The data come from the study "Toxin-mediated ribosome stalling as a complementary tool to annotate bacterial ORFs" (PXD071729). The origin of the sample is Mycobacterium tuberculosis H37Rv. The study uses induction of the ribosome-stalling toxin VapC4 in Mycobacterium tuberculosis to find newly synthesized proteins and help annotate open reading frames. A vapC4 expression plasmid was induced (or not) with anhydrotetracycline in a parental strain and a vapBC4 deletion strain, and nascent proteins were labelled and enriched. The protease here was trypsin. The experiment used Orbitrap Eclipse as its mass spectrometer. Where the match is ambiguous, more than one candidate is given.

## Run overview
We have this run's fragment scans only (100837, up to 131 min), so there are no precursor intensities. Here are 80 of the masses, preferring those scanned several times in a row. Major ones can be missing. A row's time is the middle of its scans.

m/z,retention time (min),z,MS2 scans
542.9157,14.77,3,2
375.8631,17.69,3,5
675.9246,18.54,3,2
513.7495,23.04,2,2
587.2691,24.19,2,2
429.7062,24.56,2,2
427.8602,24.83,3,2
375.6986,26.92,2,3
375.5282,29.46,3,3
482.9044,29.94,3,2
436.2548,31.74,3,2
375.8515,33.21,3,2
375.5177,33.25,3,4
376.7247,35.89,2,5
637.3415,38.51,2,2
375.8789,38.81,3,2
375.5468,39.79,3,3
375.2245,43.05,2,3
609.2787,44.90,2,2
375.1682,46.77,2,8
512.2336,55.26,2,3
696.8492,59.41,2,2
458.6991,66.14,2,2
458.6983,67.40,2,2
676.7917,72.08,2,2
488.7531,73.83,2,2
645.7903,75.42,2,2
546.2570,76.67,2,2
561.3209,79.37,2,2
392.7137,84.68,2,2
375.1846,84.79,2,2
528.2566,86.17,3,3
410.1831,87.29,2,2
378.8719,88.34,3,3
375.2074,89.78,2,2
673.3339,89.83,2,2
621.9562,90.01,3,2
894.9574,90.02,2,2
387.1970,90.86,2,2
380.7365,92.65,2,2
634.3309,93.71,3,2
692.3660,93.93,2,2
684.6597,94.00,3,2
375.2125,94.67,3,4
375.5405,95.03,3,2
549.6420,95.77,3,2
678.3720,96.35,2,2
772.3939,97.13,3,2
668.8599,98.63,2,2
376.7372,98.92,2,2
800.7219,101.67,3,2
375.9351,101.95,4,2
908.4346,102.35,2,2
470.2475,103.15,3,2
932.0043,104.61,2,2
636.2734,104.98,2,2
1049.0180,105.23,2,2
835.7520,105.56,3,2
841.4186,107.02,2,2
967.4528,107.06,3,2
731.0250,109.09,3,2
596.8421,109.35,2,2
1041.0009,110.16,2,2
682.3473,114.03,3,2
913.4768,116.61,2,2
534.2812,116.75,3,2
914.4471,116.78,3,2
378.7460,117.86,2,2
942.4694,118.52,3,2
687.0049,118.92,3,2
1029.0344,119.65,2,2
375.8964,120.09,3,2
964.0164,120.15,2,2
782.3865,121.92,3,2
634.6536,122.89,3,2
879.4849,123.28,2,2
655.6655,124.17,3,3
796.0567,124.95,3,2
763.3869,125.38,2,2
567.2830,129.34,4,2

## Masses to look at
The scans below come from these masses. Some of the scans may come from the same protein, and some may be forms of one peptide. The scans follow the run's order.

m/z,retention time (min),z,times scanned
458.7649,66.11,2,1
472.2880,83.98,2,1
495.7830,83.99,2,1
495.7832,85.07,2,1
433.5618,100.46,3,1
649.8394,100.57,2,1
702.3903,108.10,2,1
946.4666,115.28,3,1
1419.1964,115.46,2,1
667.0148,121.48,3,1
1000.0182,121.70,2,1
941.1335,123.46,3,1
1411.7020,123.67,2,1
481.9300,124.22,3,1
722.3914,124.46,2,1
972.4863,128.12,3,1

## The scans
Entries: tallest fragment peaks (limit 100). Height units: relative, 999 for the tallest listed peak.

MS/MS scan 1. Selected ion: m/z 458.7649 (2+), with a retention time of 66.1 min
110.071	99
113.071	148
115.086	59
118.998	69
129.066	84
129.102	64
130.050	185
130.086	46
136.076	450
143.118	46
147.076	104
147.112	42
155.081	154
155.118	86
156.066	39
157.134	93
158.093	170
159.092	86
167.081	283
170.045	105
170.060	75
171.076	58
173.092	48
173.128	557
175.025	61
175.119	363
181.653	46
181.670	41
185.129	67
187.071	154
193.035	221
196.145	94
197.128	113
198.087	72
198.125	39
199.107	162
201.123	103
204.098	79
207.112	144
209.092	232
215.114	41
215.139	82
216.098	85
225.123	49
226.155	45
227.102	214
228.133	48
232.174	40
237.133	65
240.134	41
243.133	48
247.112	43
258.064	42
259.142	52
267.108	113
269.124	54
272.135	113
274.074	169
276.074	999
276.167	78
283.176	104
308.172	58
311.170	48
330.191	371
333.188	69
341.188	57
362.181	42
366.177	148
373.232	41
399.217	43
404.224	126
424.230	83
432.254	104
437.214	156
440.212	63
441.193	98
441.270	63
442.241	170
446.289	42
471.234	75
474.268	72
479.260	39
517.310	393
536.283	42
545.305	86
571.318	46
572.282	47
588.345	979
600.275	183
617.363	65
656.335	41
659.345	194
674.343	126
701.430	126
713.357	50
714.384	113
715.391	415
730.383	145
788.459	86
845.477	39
What it could be:
1. AGSIALQTR (confidence 0.99)
Protein: Iron-sulfur cluster carrier protein (mrp, P9WJN7)
Labelled peaks:
- y1, 175.119
- y2, 276.167
- y3, 404.224
- y4, 517.310
- y5, 588.345
- y6, 701.430
- y7, 788.459
- y8, 845.477
- b2, 129.066
- b3, 216.098
- y1-NH3, 158.093
- y2-NH3, 259.142
- y5-NH3, 571.318
- b3-H2O, 198.087
- b4-H2O, 311.170

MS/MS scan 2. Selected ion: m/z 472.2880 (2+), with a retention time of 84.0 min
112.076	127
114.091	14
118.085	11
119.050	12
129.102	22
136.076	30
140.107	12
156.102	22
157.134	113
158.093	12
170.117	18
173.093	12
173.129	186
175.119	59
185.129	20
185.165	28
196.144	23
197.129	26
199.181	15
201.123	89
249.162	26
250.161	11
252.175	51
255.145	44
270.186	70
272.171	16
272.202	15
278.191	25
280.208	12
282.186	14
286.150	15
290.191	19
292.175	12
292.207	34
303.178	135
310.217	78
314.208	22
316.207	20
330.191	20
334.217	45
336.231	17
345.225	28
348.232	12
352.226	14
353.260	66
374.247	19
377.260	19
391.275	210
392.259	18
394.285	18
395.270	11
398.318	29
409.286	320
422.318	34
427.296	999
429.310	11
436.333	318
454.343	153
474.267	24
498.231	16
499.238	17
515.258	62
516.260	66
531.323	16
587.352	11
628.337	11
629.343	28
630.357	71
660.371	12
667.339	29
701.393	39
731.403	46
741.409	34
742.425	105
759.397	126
What it could be:
1. LVAERLSR (confidence 0.40)
Protein: Iron-sulfur cluster carrier protein (mrp, P9WJN7), if the peptide is right
Labelled peaks:
- y1, 175.119
- y5, 660.371
- y6, 731.403
- y1-NH3, 158.093
- a2, 185.165
Another precursor seems to contribute: AIEGVEGLR/2 at m/z 472.26, with b2 185.129, y3 345.225, y4 474.267, y6 630.357, y7 759.397

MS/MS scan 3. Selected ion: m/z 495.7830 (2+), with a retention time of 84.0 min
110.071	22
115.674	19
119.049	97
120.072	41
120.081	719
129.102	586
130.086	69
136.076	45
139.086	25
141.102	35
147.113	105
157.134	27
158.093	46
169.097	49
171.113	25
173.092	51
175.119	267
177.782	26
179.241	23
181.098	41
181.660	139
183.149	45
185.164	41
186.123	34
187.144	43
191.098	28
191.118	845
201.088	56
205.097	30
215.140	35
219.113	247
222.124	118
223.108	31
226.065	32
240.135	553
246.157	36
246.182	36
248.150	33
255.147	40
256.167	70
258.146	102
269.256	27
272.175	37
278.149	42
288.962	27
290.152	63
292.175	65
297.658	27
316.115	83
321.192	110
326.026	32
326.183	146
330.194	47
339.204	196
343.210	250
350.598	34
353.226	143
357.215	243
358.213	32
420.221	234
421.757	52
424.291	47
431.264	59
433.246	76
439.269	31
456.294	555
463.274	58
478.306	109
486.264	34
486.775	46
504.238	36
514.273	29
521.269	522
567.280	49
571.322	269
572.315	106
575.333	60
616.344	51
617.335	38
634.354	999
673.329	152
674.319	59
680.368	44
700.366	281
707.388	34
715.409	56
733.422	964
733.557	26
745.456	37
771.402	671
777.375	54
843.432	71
What it could be:
1. LGSVTSSALR (confidence 0.45)
Protein: Uncharacterized protein (ERS007703_04889, A0A0U0U5K8), if the peptide is right
Labelled peaks:
- y1, 175.119
- y6, 634.354
- y7, 733.422
- b2, 171.113
- b3, 258.146
- b4, 357.215
- y1-NH3, 158.093
- y6-H2O, 616.344
- y7-H2O, 715.409
- y7-H2O++, 358.213
- b3-H2O, 240.135
- b4-H2O, 339.204
- precursor-H2O++, 486.775
Another precursor seems to contribute: AFAEDLPAR/2 at m/z 495.26, with b2 219.113, y2 246.157, b3 290.152, y3 343.210, y4 456.294, y5 571.322, y6 700.366, y7 771.402

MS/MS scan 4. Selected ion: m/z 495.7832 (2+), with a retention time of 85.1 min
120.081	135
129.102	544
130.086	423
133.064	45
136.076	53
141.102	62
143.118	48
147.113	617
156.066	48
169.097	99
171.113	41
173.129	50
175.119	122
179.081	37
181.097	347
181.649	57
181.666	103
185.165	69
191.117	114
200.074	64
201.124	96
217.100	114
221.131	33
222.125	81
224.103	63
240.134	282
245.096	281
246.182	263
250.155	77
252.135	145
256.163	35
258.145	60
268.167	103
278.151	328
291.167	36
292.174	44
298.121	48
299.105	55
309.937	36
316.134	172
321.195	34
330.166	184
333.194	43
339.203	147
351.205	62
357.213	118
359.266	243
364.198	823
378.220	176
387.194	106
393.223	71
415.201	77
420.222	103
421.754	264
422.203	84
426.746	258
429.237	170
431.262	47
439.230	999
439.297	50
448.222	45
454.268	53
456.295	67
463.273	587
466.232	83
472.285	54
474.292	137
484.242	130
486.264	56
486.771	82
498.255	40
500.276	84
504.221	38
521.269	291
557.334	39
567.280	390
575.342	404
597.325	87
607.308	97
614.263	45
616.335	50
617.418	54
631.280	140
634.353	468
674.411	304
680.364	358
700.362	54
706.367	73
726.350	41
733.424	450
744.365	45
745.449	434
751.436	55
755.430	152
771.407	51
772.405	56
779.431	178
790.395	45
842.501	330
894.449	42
What it could be:
1. LGSVTSSALR (confidence 0.40)
Protein: Uncharacterized protein (ERS007703_04889, A0A0U0U5K8), if the peptide is right
Labelled peaks:
- y1, 175.119
- y6, 634.353
- y7, 733.424
- b2, 171.113
- b3, 258.145
- b4, 357.213
- b3-H2O, 240.134
- b4-H2O, 339.203
- a2, 143.118
Another precursor seems to contribute: M[+15.9949]PAVTDLVK/2 at m/z 495.27, with y1 147.113, b2 245.096, y2 246.182, b3 316.134, y3 359.266, b4 415.201, y4 474.292, y5 575.342, b6 631.280, y6 674.411, b7 744.365, y7 745.449, y8 842.501

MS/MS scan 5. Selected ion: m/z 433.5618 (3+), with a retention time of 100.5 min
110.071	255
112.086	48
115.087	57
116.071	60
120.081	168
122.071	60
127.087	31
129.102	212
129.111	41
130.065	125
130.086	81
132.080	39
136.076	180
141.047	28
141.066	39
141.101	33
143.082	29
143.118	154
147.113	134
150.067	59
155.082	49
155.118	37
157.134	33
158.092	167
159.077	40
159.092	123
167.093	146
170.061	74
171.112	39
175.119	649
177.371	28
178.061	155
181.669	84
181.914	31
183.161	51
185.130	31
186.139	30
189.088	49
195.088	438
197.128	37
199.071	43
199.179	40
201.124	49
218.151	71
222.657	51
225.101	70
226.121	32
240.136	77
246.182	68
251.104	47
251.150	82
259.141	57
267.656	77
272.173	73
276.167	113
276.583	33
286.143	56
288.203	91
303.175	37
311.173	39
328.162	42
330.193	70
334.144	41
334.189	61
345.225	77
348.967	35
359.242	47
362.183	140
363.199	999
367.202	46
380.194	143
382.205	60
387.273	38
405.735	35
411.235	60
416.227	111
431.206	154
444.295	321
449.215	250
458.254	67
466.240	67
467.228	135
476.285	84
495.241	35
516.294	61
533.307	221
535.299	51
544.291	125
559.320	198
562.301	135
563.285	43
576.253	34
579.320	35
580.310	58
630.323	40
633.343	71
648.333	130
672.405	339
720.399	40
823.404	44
What it could be:
1. ELHSIADGLSTR (confidence 0.99)
Protein: Iron-sulfur cluster carrier protein (mrp, P9WJN7)
Labelled peaks:
- y1, 175.119
- y2, 276.167
- y3, 363.199
- y4, 476.285
- y5, 533.307
- y6, 648.333
- b3, 380.194
- b4, 467.228
- b5, 580.310
- b8, 823.404
- y1-NH3, 158.092
- y2-NH3, 259.141
- y6-H2O, 630.323
- b3-H2O, 362.183
- b4-H2O, 449.215
- b5-H2O, 562.301
- b6-H2O, 633.343
- internal DGL, 286.143
- immonium H, 110.071
- immonium R-NH3, 112.086
Another precursor seems to contribute: HGIDVGIR/2 at m/z 433.75, with b2 195.088, y2 288.203, y3 345.225, y4 444.295, y5 559.320, y6 672.405

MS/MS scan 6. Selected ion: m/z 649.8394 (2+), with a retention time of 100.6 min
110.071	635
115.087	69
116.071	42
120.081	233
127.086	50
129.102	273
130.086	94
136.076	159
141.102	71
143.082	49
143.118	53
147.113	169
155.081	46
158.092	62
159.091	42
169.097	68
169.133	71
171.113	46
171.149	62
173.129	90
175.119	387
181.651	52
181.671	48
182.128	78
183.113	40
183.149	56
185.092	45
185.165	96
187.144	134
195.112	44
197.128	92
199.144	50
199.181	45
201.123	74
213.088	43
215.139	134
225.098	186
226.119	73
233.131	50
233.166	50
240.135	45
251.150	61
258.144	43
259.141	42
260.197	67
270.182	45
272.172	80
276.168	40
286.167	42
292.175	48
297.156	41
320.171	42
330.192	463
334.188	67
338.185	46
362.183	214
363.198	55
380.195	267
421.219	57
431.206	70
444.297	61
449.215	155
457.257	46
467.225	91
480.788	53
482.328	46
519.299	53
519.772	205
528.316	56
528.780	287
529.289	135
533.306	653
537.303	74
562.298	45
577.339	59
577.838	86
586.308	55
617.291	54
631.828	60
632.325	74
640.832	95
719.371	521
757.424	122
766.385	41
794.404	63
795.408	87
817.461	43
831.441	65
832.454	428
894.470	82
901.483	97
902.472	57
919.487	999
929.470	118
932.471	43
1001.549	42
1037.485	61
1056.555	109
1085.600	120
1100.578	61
Same neutral mass as scan 5, at another charge and at about the same time. The peaks in common include that scan's b3, b4, y1, y2, y3 and y5.
What it could be:
1. ELHSIADGLSTR (confidence 0.99)
Protein: Iron-sulfur cluster carrier protein (mrp, P9WJN7)
Labelled peaks:
- y1, 175.119
- y2, 276.168
- y3, 363.198
- y5, 533.306
- y7, 719.371
- y8, 832.454
- y9, 919.487
- y10, 1056.555
- y10++, 528.780
- b3, 380.195
- b4, 467.225
- b7, 766.385
- y1-NH3, 158.092
- y2-NH3, 259.141
- y9-H2O, 901.483
- y9-NH3, 902.472
- y10-H2O++, 519.772
- b3-H2O, 362.183
- b4-H2O, 449.215
- b5-H2O, 562.298
- a2, 215.139
- precursor-H2O++, 640.832
- internal GL-CO, 143.118
- internal GL, 171.113
- internal SI-CO, 173.129
- internal SI-H2O, 183.113
- internal SI, 201.123
- internal HS, 225.098
- internal GLS-H2O, 240.135
- internal LH, 251.150
- internal GLS, 258.144
- internal LHS-H2O, 320.171
- internal LHS, 338.185
- immonium H, 110.071

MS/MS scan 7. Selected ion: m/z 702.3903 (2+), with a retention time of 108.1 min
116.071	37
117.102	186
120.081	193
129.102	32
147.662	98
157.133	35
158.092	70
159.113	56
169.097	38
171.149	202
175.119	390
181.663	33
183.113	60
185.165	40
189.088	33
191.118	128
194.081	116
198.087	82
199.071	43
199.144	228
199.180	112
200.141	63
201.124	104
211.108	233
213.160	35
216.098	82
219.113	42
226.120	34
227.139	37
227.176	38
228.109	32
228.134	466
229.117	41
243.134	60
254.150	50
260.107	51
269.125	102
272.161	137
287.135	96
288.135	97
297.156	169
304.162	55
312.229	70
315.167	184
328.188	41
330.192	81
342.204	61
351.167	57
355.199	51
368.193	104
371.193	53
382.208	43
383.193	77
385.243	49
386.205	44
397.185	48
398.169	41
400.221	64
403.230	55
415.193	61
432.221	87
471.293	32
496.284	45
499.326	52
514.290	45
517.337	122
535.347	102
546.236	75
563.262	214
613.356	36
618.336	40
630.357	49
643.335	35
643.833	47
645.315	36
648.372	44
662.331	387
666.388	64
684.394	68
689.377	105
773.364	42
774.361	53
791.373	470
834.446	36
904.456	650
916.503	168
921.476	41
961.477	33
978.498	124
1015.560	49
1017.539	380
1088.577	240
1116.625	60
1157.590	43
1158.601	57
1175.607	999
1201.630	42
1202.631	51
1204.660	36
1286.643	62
What it could be:
1. STVTVNLAAAMAVR (confidence 0.90)
Protein: Iron-sulfur cluster carrier protein (mrp, P9WJN7)
Labelled peaks:
- y1, 175.119
- y6, 618.336
- y7, 689.377
- y9, 916.503
- y10, 1015.560
- y11, 1116.625
- b2, 189.088
- y1-NH3, 158.092
- b4-H2O, 371.193
Another precursor seems to contribute: VQSALLEVMQER/2 at m/z 701.87, with b2 228.134, y2 304.162, b3 315.167, b4 386.205, y3 432.221, y4 563.262, y5 662.331, y6 791.373, y7 904.456, y8 1017.539, y9 1088.577, y10 1175.607

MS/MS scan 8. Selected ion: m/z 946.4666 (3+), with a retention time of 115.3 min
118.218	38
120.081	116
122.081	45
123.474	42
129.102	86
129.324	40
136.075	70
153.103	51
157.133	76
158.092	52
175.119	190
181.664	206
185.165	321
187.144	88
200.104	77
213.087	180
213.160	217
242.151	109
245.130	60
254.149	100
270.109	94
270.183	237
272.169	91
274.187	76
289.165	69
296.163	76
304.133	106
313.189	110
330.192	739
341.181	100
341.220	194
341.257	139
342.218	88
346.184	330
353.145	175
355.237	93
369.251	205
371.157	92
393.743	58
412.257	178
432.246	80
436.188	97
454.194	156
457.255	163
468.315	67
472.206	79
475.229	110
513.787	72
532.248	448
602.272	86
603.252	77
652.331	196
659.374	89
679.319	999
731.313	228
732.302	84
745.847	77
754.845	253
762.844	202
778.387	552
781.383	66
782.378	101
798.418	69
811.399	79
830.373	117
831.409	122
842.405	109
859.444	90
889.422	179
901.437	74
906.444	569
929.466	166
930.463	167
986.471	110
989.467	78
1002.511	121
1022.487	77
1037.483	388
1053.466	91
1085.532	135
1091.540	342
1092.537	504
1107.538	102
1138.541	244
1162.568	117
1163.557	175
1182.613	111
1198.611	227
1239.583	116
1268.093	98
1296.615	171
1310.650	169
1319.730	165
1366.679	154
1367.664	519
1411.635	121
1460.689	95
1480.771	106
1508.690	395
What it could be:
1. IVGVVENM[+15.9949]SGLTLPDGTTMQVFGEGGGR (confidence 0.99)
Protein: Iron-sulfur cluster carrier protein (mrp, P9WJN7)
Labelled peaks:
- y1, 175.119
- y3, 289.165
- y4, 346.184
- y5, 475.229
- y6, 532.248
- y7, 679.319
- y8, 778.387
- y9, 906.444
- y10, 1037.483
- y11, 1138.541
- y12, 1239.583
- y13, 1296.615
- y14, 1411.635
- y15, 1508.690
- y15++, 754.845
- y16++, 811.399
- b2, 213.160
- b3, 270.183
- b4, 369.251
- b5, 468.315
- b10, 1002.511
- y1-NH3, 158.092
- y9-NH3, 889.422
- y15-H2O++, 745.847
- b12-H2O, 1198.611
- a2, 185.165
- a4, 341.257
- internal PD, 213.087
- internal PDG, 270.109
- internal VGVV, 355.237
- internal PDGT, 371.157
- internal PDGTT, 472.206
- immonium F, 120.081

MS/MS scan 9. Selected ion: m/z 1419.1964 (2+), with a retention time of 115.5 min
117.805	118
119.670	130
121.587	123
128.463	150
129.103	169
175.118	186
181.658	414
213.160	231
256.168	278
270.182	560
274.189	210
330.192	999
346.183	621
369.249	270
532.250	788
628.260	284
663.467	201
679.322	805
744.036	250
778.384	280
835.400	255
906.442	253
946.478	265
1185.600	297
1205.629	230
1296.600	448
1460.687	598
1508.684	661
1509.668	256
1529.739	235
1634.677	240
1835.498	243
The same neutral mass as scan 8, at another charge and at about the same time. Shared peaks include scan 8's y1, y4, y6, y7, y8, y9, y13 and y15.
What it could be:
1. IVGVVENM[+15.9949]SGLTLPDGTTMQVFGEGGGR (confidence 0.90)
Protein: Iron-sulfur cluster carrier protein (mrp, P9WJN7)
Labelled peaks:
- y1, 175.118
- y4, 346.183
- y6, 532.250
- y7, 679.322
- y8, 778.384
- y9, 906.442
- y13, 1296.600
- y15, 1508.684
- b2, 213.160
- b3, 270.182
- b4, 369.249

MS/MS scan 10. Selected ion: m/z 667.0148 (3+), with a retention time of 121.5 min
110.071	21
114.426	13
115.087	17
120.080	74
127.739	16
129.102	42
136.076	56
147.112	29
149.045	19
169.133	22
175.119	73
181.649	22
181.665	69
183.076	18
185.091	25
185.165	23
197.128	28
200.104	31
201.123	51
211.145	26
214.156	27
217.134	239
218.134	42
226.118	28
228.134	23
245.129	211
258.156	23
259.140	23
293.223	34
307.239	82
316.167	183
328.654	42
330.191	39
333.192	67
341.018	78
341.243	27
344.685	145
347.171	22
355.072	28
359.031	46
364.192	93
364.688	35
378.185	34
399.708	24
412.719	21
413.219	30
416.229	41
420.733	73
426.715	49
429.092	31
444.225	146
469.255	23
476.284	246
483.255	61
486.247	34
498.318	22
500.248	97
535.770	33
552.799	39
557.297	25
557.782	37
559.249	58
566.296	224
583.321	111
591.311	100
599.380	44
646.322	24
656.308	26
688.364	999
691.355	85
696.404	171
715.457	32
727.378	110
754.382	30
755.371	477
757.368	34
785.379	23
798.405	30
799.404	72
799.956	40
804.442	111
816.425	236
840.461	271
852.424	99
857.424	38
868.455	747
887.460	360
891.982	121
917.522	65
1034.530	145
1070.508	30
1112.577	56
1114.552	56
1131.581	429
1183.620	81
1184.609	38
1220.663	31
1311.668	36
What it could be:
1. GDTREPVIPFAQPDSLTR (confidence 0.99)
Protein: Iron-sulfur cluster carrier protein (mrp, P9WJN7)
Labelled peaks:
- y1, 175.119
- y4, 476.284
- y5, 591.311
- y6, 688.364
- y6++, 344.685
- y7, 816.425
- y8, 887.460
- y9, 1034.530
- y10, 1131.581
- y10++, 566.296
- b5, 559.249
- b6, 656.308
- b6++, 328.654
- b7, 755.371
- b7++, 378.185
- b8, 868.455
- b9++, 483.255
- b10, 1112.577
- b11, 1183.620
- b12, 1311.668
- y2-H2O, 258.156
- y2-NH3, 259.140
- y7-NH3, 799.404
- y7-H2O++, 399.708
- y10-NH3, 1114.552
- y10-NH3++, 557.782
- a7, 727.378
- a8, 840.461
- internal PV-CO, 169.133
- internal PV, 197.128
- internal AQ, 200.104
- internal SL, 201.123
- internal IP, 211.145
- internal PF-CO, 217.134
- internal QP, 226.118
- internal PF, 245.129
- internal PFA, 316.167
- internal FAQ, 347.171
- internal PFAQ, 444.225
- immonium F, 120.080

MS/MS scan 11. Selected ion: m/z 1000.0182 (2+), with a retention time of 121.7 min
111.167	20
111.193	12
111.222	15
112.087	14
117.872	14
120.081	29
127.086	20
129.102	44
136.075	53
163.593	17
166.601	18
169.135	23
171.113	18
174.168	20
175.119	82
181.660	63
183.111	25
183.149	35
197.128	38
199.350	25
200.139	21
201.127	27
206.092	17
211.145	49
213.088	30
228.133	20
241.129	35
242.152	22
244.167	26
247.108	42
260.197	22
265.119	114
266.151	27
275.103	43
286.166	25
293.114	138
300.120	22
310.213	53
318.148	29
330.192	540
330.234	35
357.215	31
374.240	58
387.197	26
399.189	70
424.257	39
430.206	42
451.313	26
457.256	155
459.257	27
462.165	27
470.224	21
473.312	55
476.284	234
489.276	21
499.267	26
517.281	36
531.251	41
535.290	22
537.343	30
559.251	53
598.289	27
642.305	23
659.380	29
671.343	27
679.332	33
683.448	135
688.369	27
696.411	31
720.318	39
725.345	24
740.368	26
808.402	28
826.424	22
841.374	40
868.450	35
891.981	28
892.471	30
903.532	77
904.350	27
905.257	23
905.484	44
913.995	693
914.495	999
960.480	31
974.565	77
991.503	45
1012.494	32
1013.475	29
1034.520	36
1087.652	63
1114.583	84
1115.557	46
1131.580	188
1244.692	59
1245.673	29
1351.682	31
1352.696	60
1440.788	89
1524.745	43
Same neutral mass as scan 10, in a different charge state and at about the same time. Recurring here: that scan's b5, b8, y1, y4, y6, y9 and y10.
What it could be:
1. GDTREPVIPFAQPDSLTR (confidence 0.90)
Protein: Iron-sulfur cluster carrier protein (mrp, P9WJN7)
Labelled peaks:
- y1, 175.119
- y4, 476.284
- y6, 688.369
- y9, 1034.520
- y10, 1131.580
- y13, 1440.788
- y16++, 913.995
- b4, 430.206
- b5, 559.251
- b8, 868.450
- y4-NH3, 459.257
- y6-NH3, 671.343
- y16-NH3++, 905.484
- a5, 531.251
- precursor-NH3++, 991.503
- internal PDS, 300.120
- internal PVI, 310.213
- internal TRE, 387.197
- immonium R-NH3, 112.087
- immonium F, 120.081
- y16++ 13C, 914.495
Another precursor seems to contribute: EYIPSVDAGAQDAM[+15.9949]QYGVLAGYPLVNLK/3 at m/z 1000.17, with y2 260.197, b2 293.114, y3 374.240, y4 473.312, y6 683.448, y8 903.532, y9 974.565, y10 1087.652

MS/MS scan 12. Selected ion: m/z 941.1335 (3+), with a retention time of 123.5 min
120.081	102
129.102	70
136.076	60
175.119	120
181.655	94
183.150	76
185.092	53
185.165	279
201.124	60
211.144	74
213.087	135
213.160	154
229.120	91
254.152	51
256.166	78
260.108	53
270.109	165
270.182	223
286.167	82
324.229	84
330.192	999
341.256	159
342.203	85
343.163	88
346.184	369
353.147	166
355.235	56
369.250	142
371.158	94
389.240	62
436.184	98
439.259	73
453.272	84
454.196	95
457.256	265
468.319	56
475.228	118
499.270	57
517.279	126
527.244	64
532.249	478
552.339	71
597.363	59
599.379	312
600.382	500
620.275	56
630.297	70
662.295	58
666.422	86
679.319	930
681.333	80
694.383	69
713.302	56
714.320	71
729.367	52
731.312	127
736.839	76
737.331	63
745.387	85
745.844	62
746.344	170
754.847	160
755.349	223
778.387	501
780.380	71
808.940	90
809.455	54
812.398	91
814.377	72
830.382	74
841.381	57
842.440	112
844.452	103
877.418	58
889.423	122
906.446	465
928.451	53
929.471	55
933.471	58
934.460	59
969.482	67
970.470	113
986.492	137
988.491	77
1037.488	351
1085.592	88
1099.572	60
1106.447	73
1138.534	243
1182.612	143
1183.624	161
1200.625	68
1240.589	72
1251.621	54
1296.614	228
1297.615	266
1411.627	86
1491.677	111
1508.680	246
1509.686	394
Against scan 8, the neutral mass is about 16.00 Da lighter. Shared peaks include scan 8's y8, y9, y10, y11, y13, y14, y15 and y15++. Shifted by that mass: scan 8's b10 to 986.492.
What it could be:
1. IVGVVENMSGLTLPDGTTMQVFGEGGGR (confidence 0.99)
Protein: Iron-sulfur cluster carrier protein (mrp, P9WJN7)
Labelled peaks:
- y1, 175.119
- y4, 346.184
- y5, 475.228
- y6, 532.249
- y7, 679.319
- y8, 778.387
- y9, 906.446
- y10, 1037.488
- y11, 1138.534
- y13, 1296.614
- y14, 1411.627
- y15, 1508.680
- y15++, 754.847
- b2, 213.160
- b3, 270.182
- b4, 369.250
- b5, 468.319
- b6, 597.363
- b8, 842.440
- b9, 929.471
- b10, 986.492
- b12, 1200.625
- y7-NH3, 662.295
- y9-NH3, 889.423
- y15-H2O++, 745.844
- b7-NH3, 694.383
- b10-NH3, 969.482
- b12-H2O, 1182.612
- a2, 185.165
- a4, 341.256
- internal LP-CO, 183.150
- internal PD-CO, 185.092
- internal VE-CO, 201.124
- internal LP, 211.144
- internal PD, 213.087
- internal VE, 229.120
- internal VGV, 256.166
- internal MQ, 260.108
- internal PDG, 270.109
- internal VEN, 343.163
- internal VGVV, 355.235
- internal PDGT, 371.158
- immonium F, 120.081
- y15++ 13C, 755.349
- b12-H2O 13C, 1183.624
- y13 13C, 1297.615
- y15 13C, 1509.686

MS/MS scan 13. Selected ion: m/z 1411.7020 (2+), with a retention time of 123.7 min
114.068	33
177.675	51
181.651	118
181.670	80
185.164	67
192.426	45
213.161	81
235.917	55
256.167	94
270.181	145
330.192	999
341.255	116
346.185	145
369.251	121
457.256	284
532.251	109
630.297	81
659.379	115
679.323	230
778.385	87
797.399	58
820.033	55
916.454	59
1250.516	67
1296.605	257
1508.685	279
What it could be:
1. IVGVVENMSGLTLPDGTTMQVFGEGGGR via the M+1 peak (confidence 0.90)
Protein: Iron-sulfur cluster carrier protein (mrp, P9WJN7)
Labelled peaks:
- y4, 346.185
- y6, 532.251
- y7, 679.323
- y8, 778.385
- y13, 1296.605
- y15, 1508.685
- b2, 213.161
- b3, 270.181
- b4, 369.251
- a2, 185.164
- a4, 341.255
- internal VGV, 256.167

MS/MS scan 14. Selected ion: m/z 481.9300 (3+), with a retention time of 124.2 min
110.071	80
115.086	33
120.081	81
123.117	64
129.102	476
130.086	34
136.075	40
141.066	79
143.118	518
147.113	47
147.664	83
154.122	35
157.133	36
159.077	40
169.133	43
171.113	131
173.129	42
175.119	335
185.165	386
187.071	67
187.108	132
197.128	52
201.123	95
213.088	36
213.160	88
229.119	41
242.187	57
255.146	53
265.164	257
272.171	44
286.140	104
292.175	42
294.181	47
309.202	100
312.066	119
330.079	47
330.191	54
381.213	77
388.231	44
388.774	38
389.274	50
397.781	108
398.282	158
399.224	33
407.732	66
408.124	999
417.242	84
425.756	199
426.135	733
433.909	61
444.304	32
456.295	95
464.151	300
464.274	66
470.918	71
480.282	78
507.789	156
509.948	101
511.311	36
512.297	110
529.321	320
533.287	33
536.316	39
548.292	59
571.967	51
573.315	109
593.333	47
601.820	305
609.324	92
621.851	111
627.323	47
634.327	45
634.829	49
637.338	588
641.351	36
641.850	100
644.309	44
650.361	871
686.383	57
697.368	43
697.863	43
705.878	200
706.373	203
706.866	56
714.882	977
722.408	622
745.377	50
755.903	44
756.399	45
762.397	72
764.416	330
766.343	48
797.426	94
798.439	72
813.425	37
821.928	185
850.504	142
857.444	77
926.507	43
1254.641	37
What it could be:
1. GLAGMSLGLDPTRR (confidence 0.99)
Protein: Iron-sulfur cluster carrier protein (mrp, P9WJN7)
Labelled peaks:
- y1, 175.119
- y4, 529.321
- y4++, 265.164
- y7++, 407.732
- y8++, 464.274
- y9++, 507.789
- y10++, 573.315
- y11++, 601.820
- y12++, 637.338
- b2, 171.113
- y4-H2O, 511.311
- y4-NH3, 512.297
- y5-NH3, 627.323
- y7-NH3, 797.426
- a2, 143.118
- internal GLD, 286.140
- internal LGLD, 399.224

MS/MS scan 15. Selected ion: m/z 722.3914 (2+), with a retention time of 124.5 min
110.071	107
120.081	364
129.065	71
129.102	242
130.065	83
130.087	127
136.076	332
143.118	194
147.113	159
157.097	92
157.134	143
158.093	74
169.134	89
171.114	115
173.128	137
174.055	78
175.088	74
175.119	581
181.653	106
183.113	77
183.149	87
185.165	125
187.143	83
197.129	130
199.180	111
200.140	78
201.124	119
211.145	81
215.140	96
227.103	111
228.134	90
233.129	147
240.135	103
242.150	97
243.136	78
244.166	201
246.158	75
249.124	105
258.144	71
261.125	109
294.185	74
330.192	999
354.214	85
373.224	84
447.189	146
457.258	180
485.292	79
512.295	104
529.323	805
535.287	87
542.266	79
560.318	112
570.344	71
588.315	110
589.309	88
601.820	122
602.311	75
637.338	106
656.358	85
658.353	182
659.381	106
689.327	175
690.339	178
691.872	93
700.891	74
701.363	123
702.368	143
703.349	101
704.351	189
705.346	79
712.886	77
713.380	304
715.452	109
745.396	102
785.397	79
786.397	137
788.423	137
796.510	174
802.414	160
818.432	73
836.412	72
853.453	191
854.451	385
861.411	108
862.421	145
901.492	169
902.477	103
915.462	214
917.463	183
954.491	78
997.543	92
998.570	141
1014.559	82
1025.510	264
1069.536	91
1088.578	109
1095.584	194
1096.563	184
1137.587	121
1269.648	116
The same neutral mass as scan 14, in a different charge state and at about the same time. Recurring here: scan 14's b2, y1, y4, y11++ and y12++.
What it could be:
1. GLAGMSLGLDPTRR (confidence 0.90)
Protein: Iron-sulfur cluster carrier protein (mrp, P9WJN7)
Labelled peaks:
- y1, 175.119
- y4, 529.323
- y11++, 601.820
- y12++, 637.338
- b2, 171.114
- b3, 242.150
- b10, 915.462
- y1-NH3, 158.093
- y4-NH3, 512.295
- y9-NH3, 997.543
- a2, 143.118
- precursor-H2O++, 713.380
- internal SLG-H2O, 240.135
- internal SLG, 258.144

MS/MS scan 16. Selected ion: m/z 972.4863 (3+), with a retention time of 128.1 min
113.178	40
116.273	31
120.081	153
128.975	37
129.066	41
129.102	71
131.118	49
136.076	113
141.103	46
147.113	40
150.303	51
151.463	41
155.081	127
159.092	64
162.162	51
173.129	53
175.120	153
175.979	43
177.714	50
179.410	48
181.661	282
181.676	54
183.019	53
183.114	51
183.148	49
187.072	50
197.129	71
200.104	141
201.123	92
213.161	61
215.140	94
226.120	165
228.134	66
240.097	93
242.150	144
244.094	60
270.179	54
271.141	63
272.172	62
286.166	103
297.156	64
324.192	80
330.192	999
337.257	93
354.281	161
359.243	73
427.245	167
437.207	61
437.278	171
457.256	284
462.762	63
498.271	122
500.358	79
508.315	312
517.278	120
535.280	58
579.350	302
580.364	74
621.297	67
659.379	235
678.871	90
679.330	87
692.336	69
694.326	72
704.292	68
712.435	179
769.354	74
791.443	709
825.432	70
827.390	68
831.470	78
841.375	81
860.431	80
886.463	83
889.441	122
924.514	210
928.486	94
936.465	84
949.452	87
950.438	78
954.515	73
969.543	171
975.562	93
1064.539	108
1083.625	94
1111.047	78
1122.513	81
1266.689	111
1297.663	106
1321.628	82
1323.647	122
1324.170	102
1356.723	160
What it could be: unidentified

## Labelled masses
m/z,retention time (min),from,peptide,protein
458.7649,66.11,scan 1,AGSIALQTR,mrp
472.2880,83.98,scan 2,LVAERLSR (only a guess),"mrp, if the peptide is right"
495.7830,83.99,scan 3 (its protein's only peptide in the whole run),LGSVTSSALR (only a guess),"Uncharacterized protein (A0A0U0U5K8), if the peptide is right (rests on one peptide)"
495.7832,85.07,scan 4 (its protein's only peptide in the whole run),LGSVTSSALR (only a guess),"Uncharacterized protein (A0A0U0U5K8), if the peptide is right (rests on one peptide)"
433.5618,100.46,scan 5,ELHSIADGLSTR,mrp
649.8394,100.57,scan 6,ELHSIADGLSTR,mrp
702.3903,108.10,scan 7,STVTVNLAAAMAVR,mrp
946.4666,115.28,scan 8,IVGVVENM[+15.9949]SGLTLPDGTTMQVFGEGGGR,mrp
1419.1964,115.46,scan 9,IVGVVENM[+15.9949]SGLTLPDGTTMQVFGEGGGR,mrp
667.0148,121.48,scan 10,GDTREPVIPFAQPDSLTR,mrp
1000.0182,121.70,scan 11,GDTREPVIPFAQPDSLTR,mrp
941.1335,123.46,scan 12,IVGVVENMSGLTLPDGTTMQVFGEGGGR,mrp
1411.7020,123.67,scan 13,IVGVVENMSGLTLPDGTTMQVFGEGGGR via the M+1 peak,mrp
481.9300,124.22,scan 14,GLAGMSLGLDPTRR,mrp
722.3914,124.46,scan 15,GLAGMSLGLDPTRR,mrp
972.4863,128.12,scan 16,unknown,-

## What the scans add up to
- Scans 1, 5, 6, 7, 8, 9, 10, 11, 12, 13, 14 and 15: 6 peptides of Iron-sulfur cluster carrier protein (mrp, P9WJN7). These scans cover residues 101-118, 132-145, 268-276, 279-306, 354-365 and 368-381 of its 381 residues. Scan 2 may belong here too.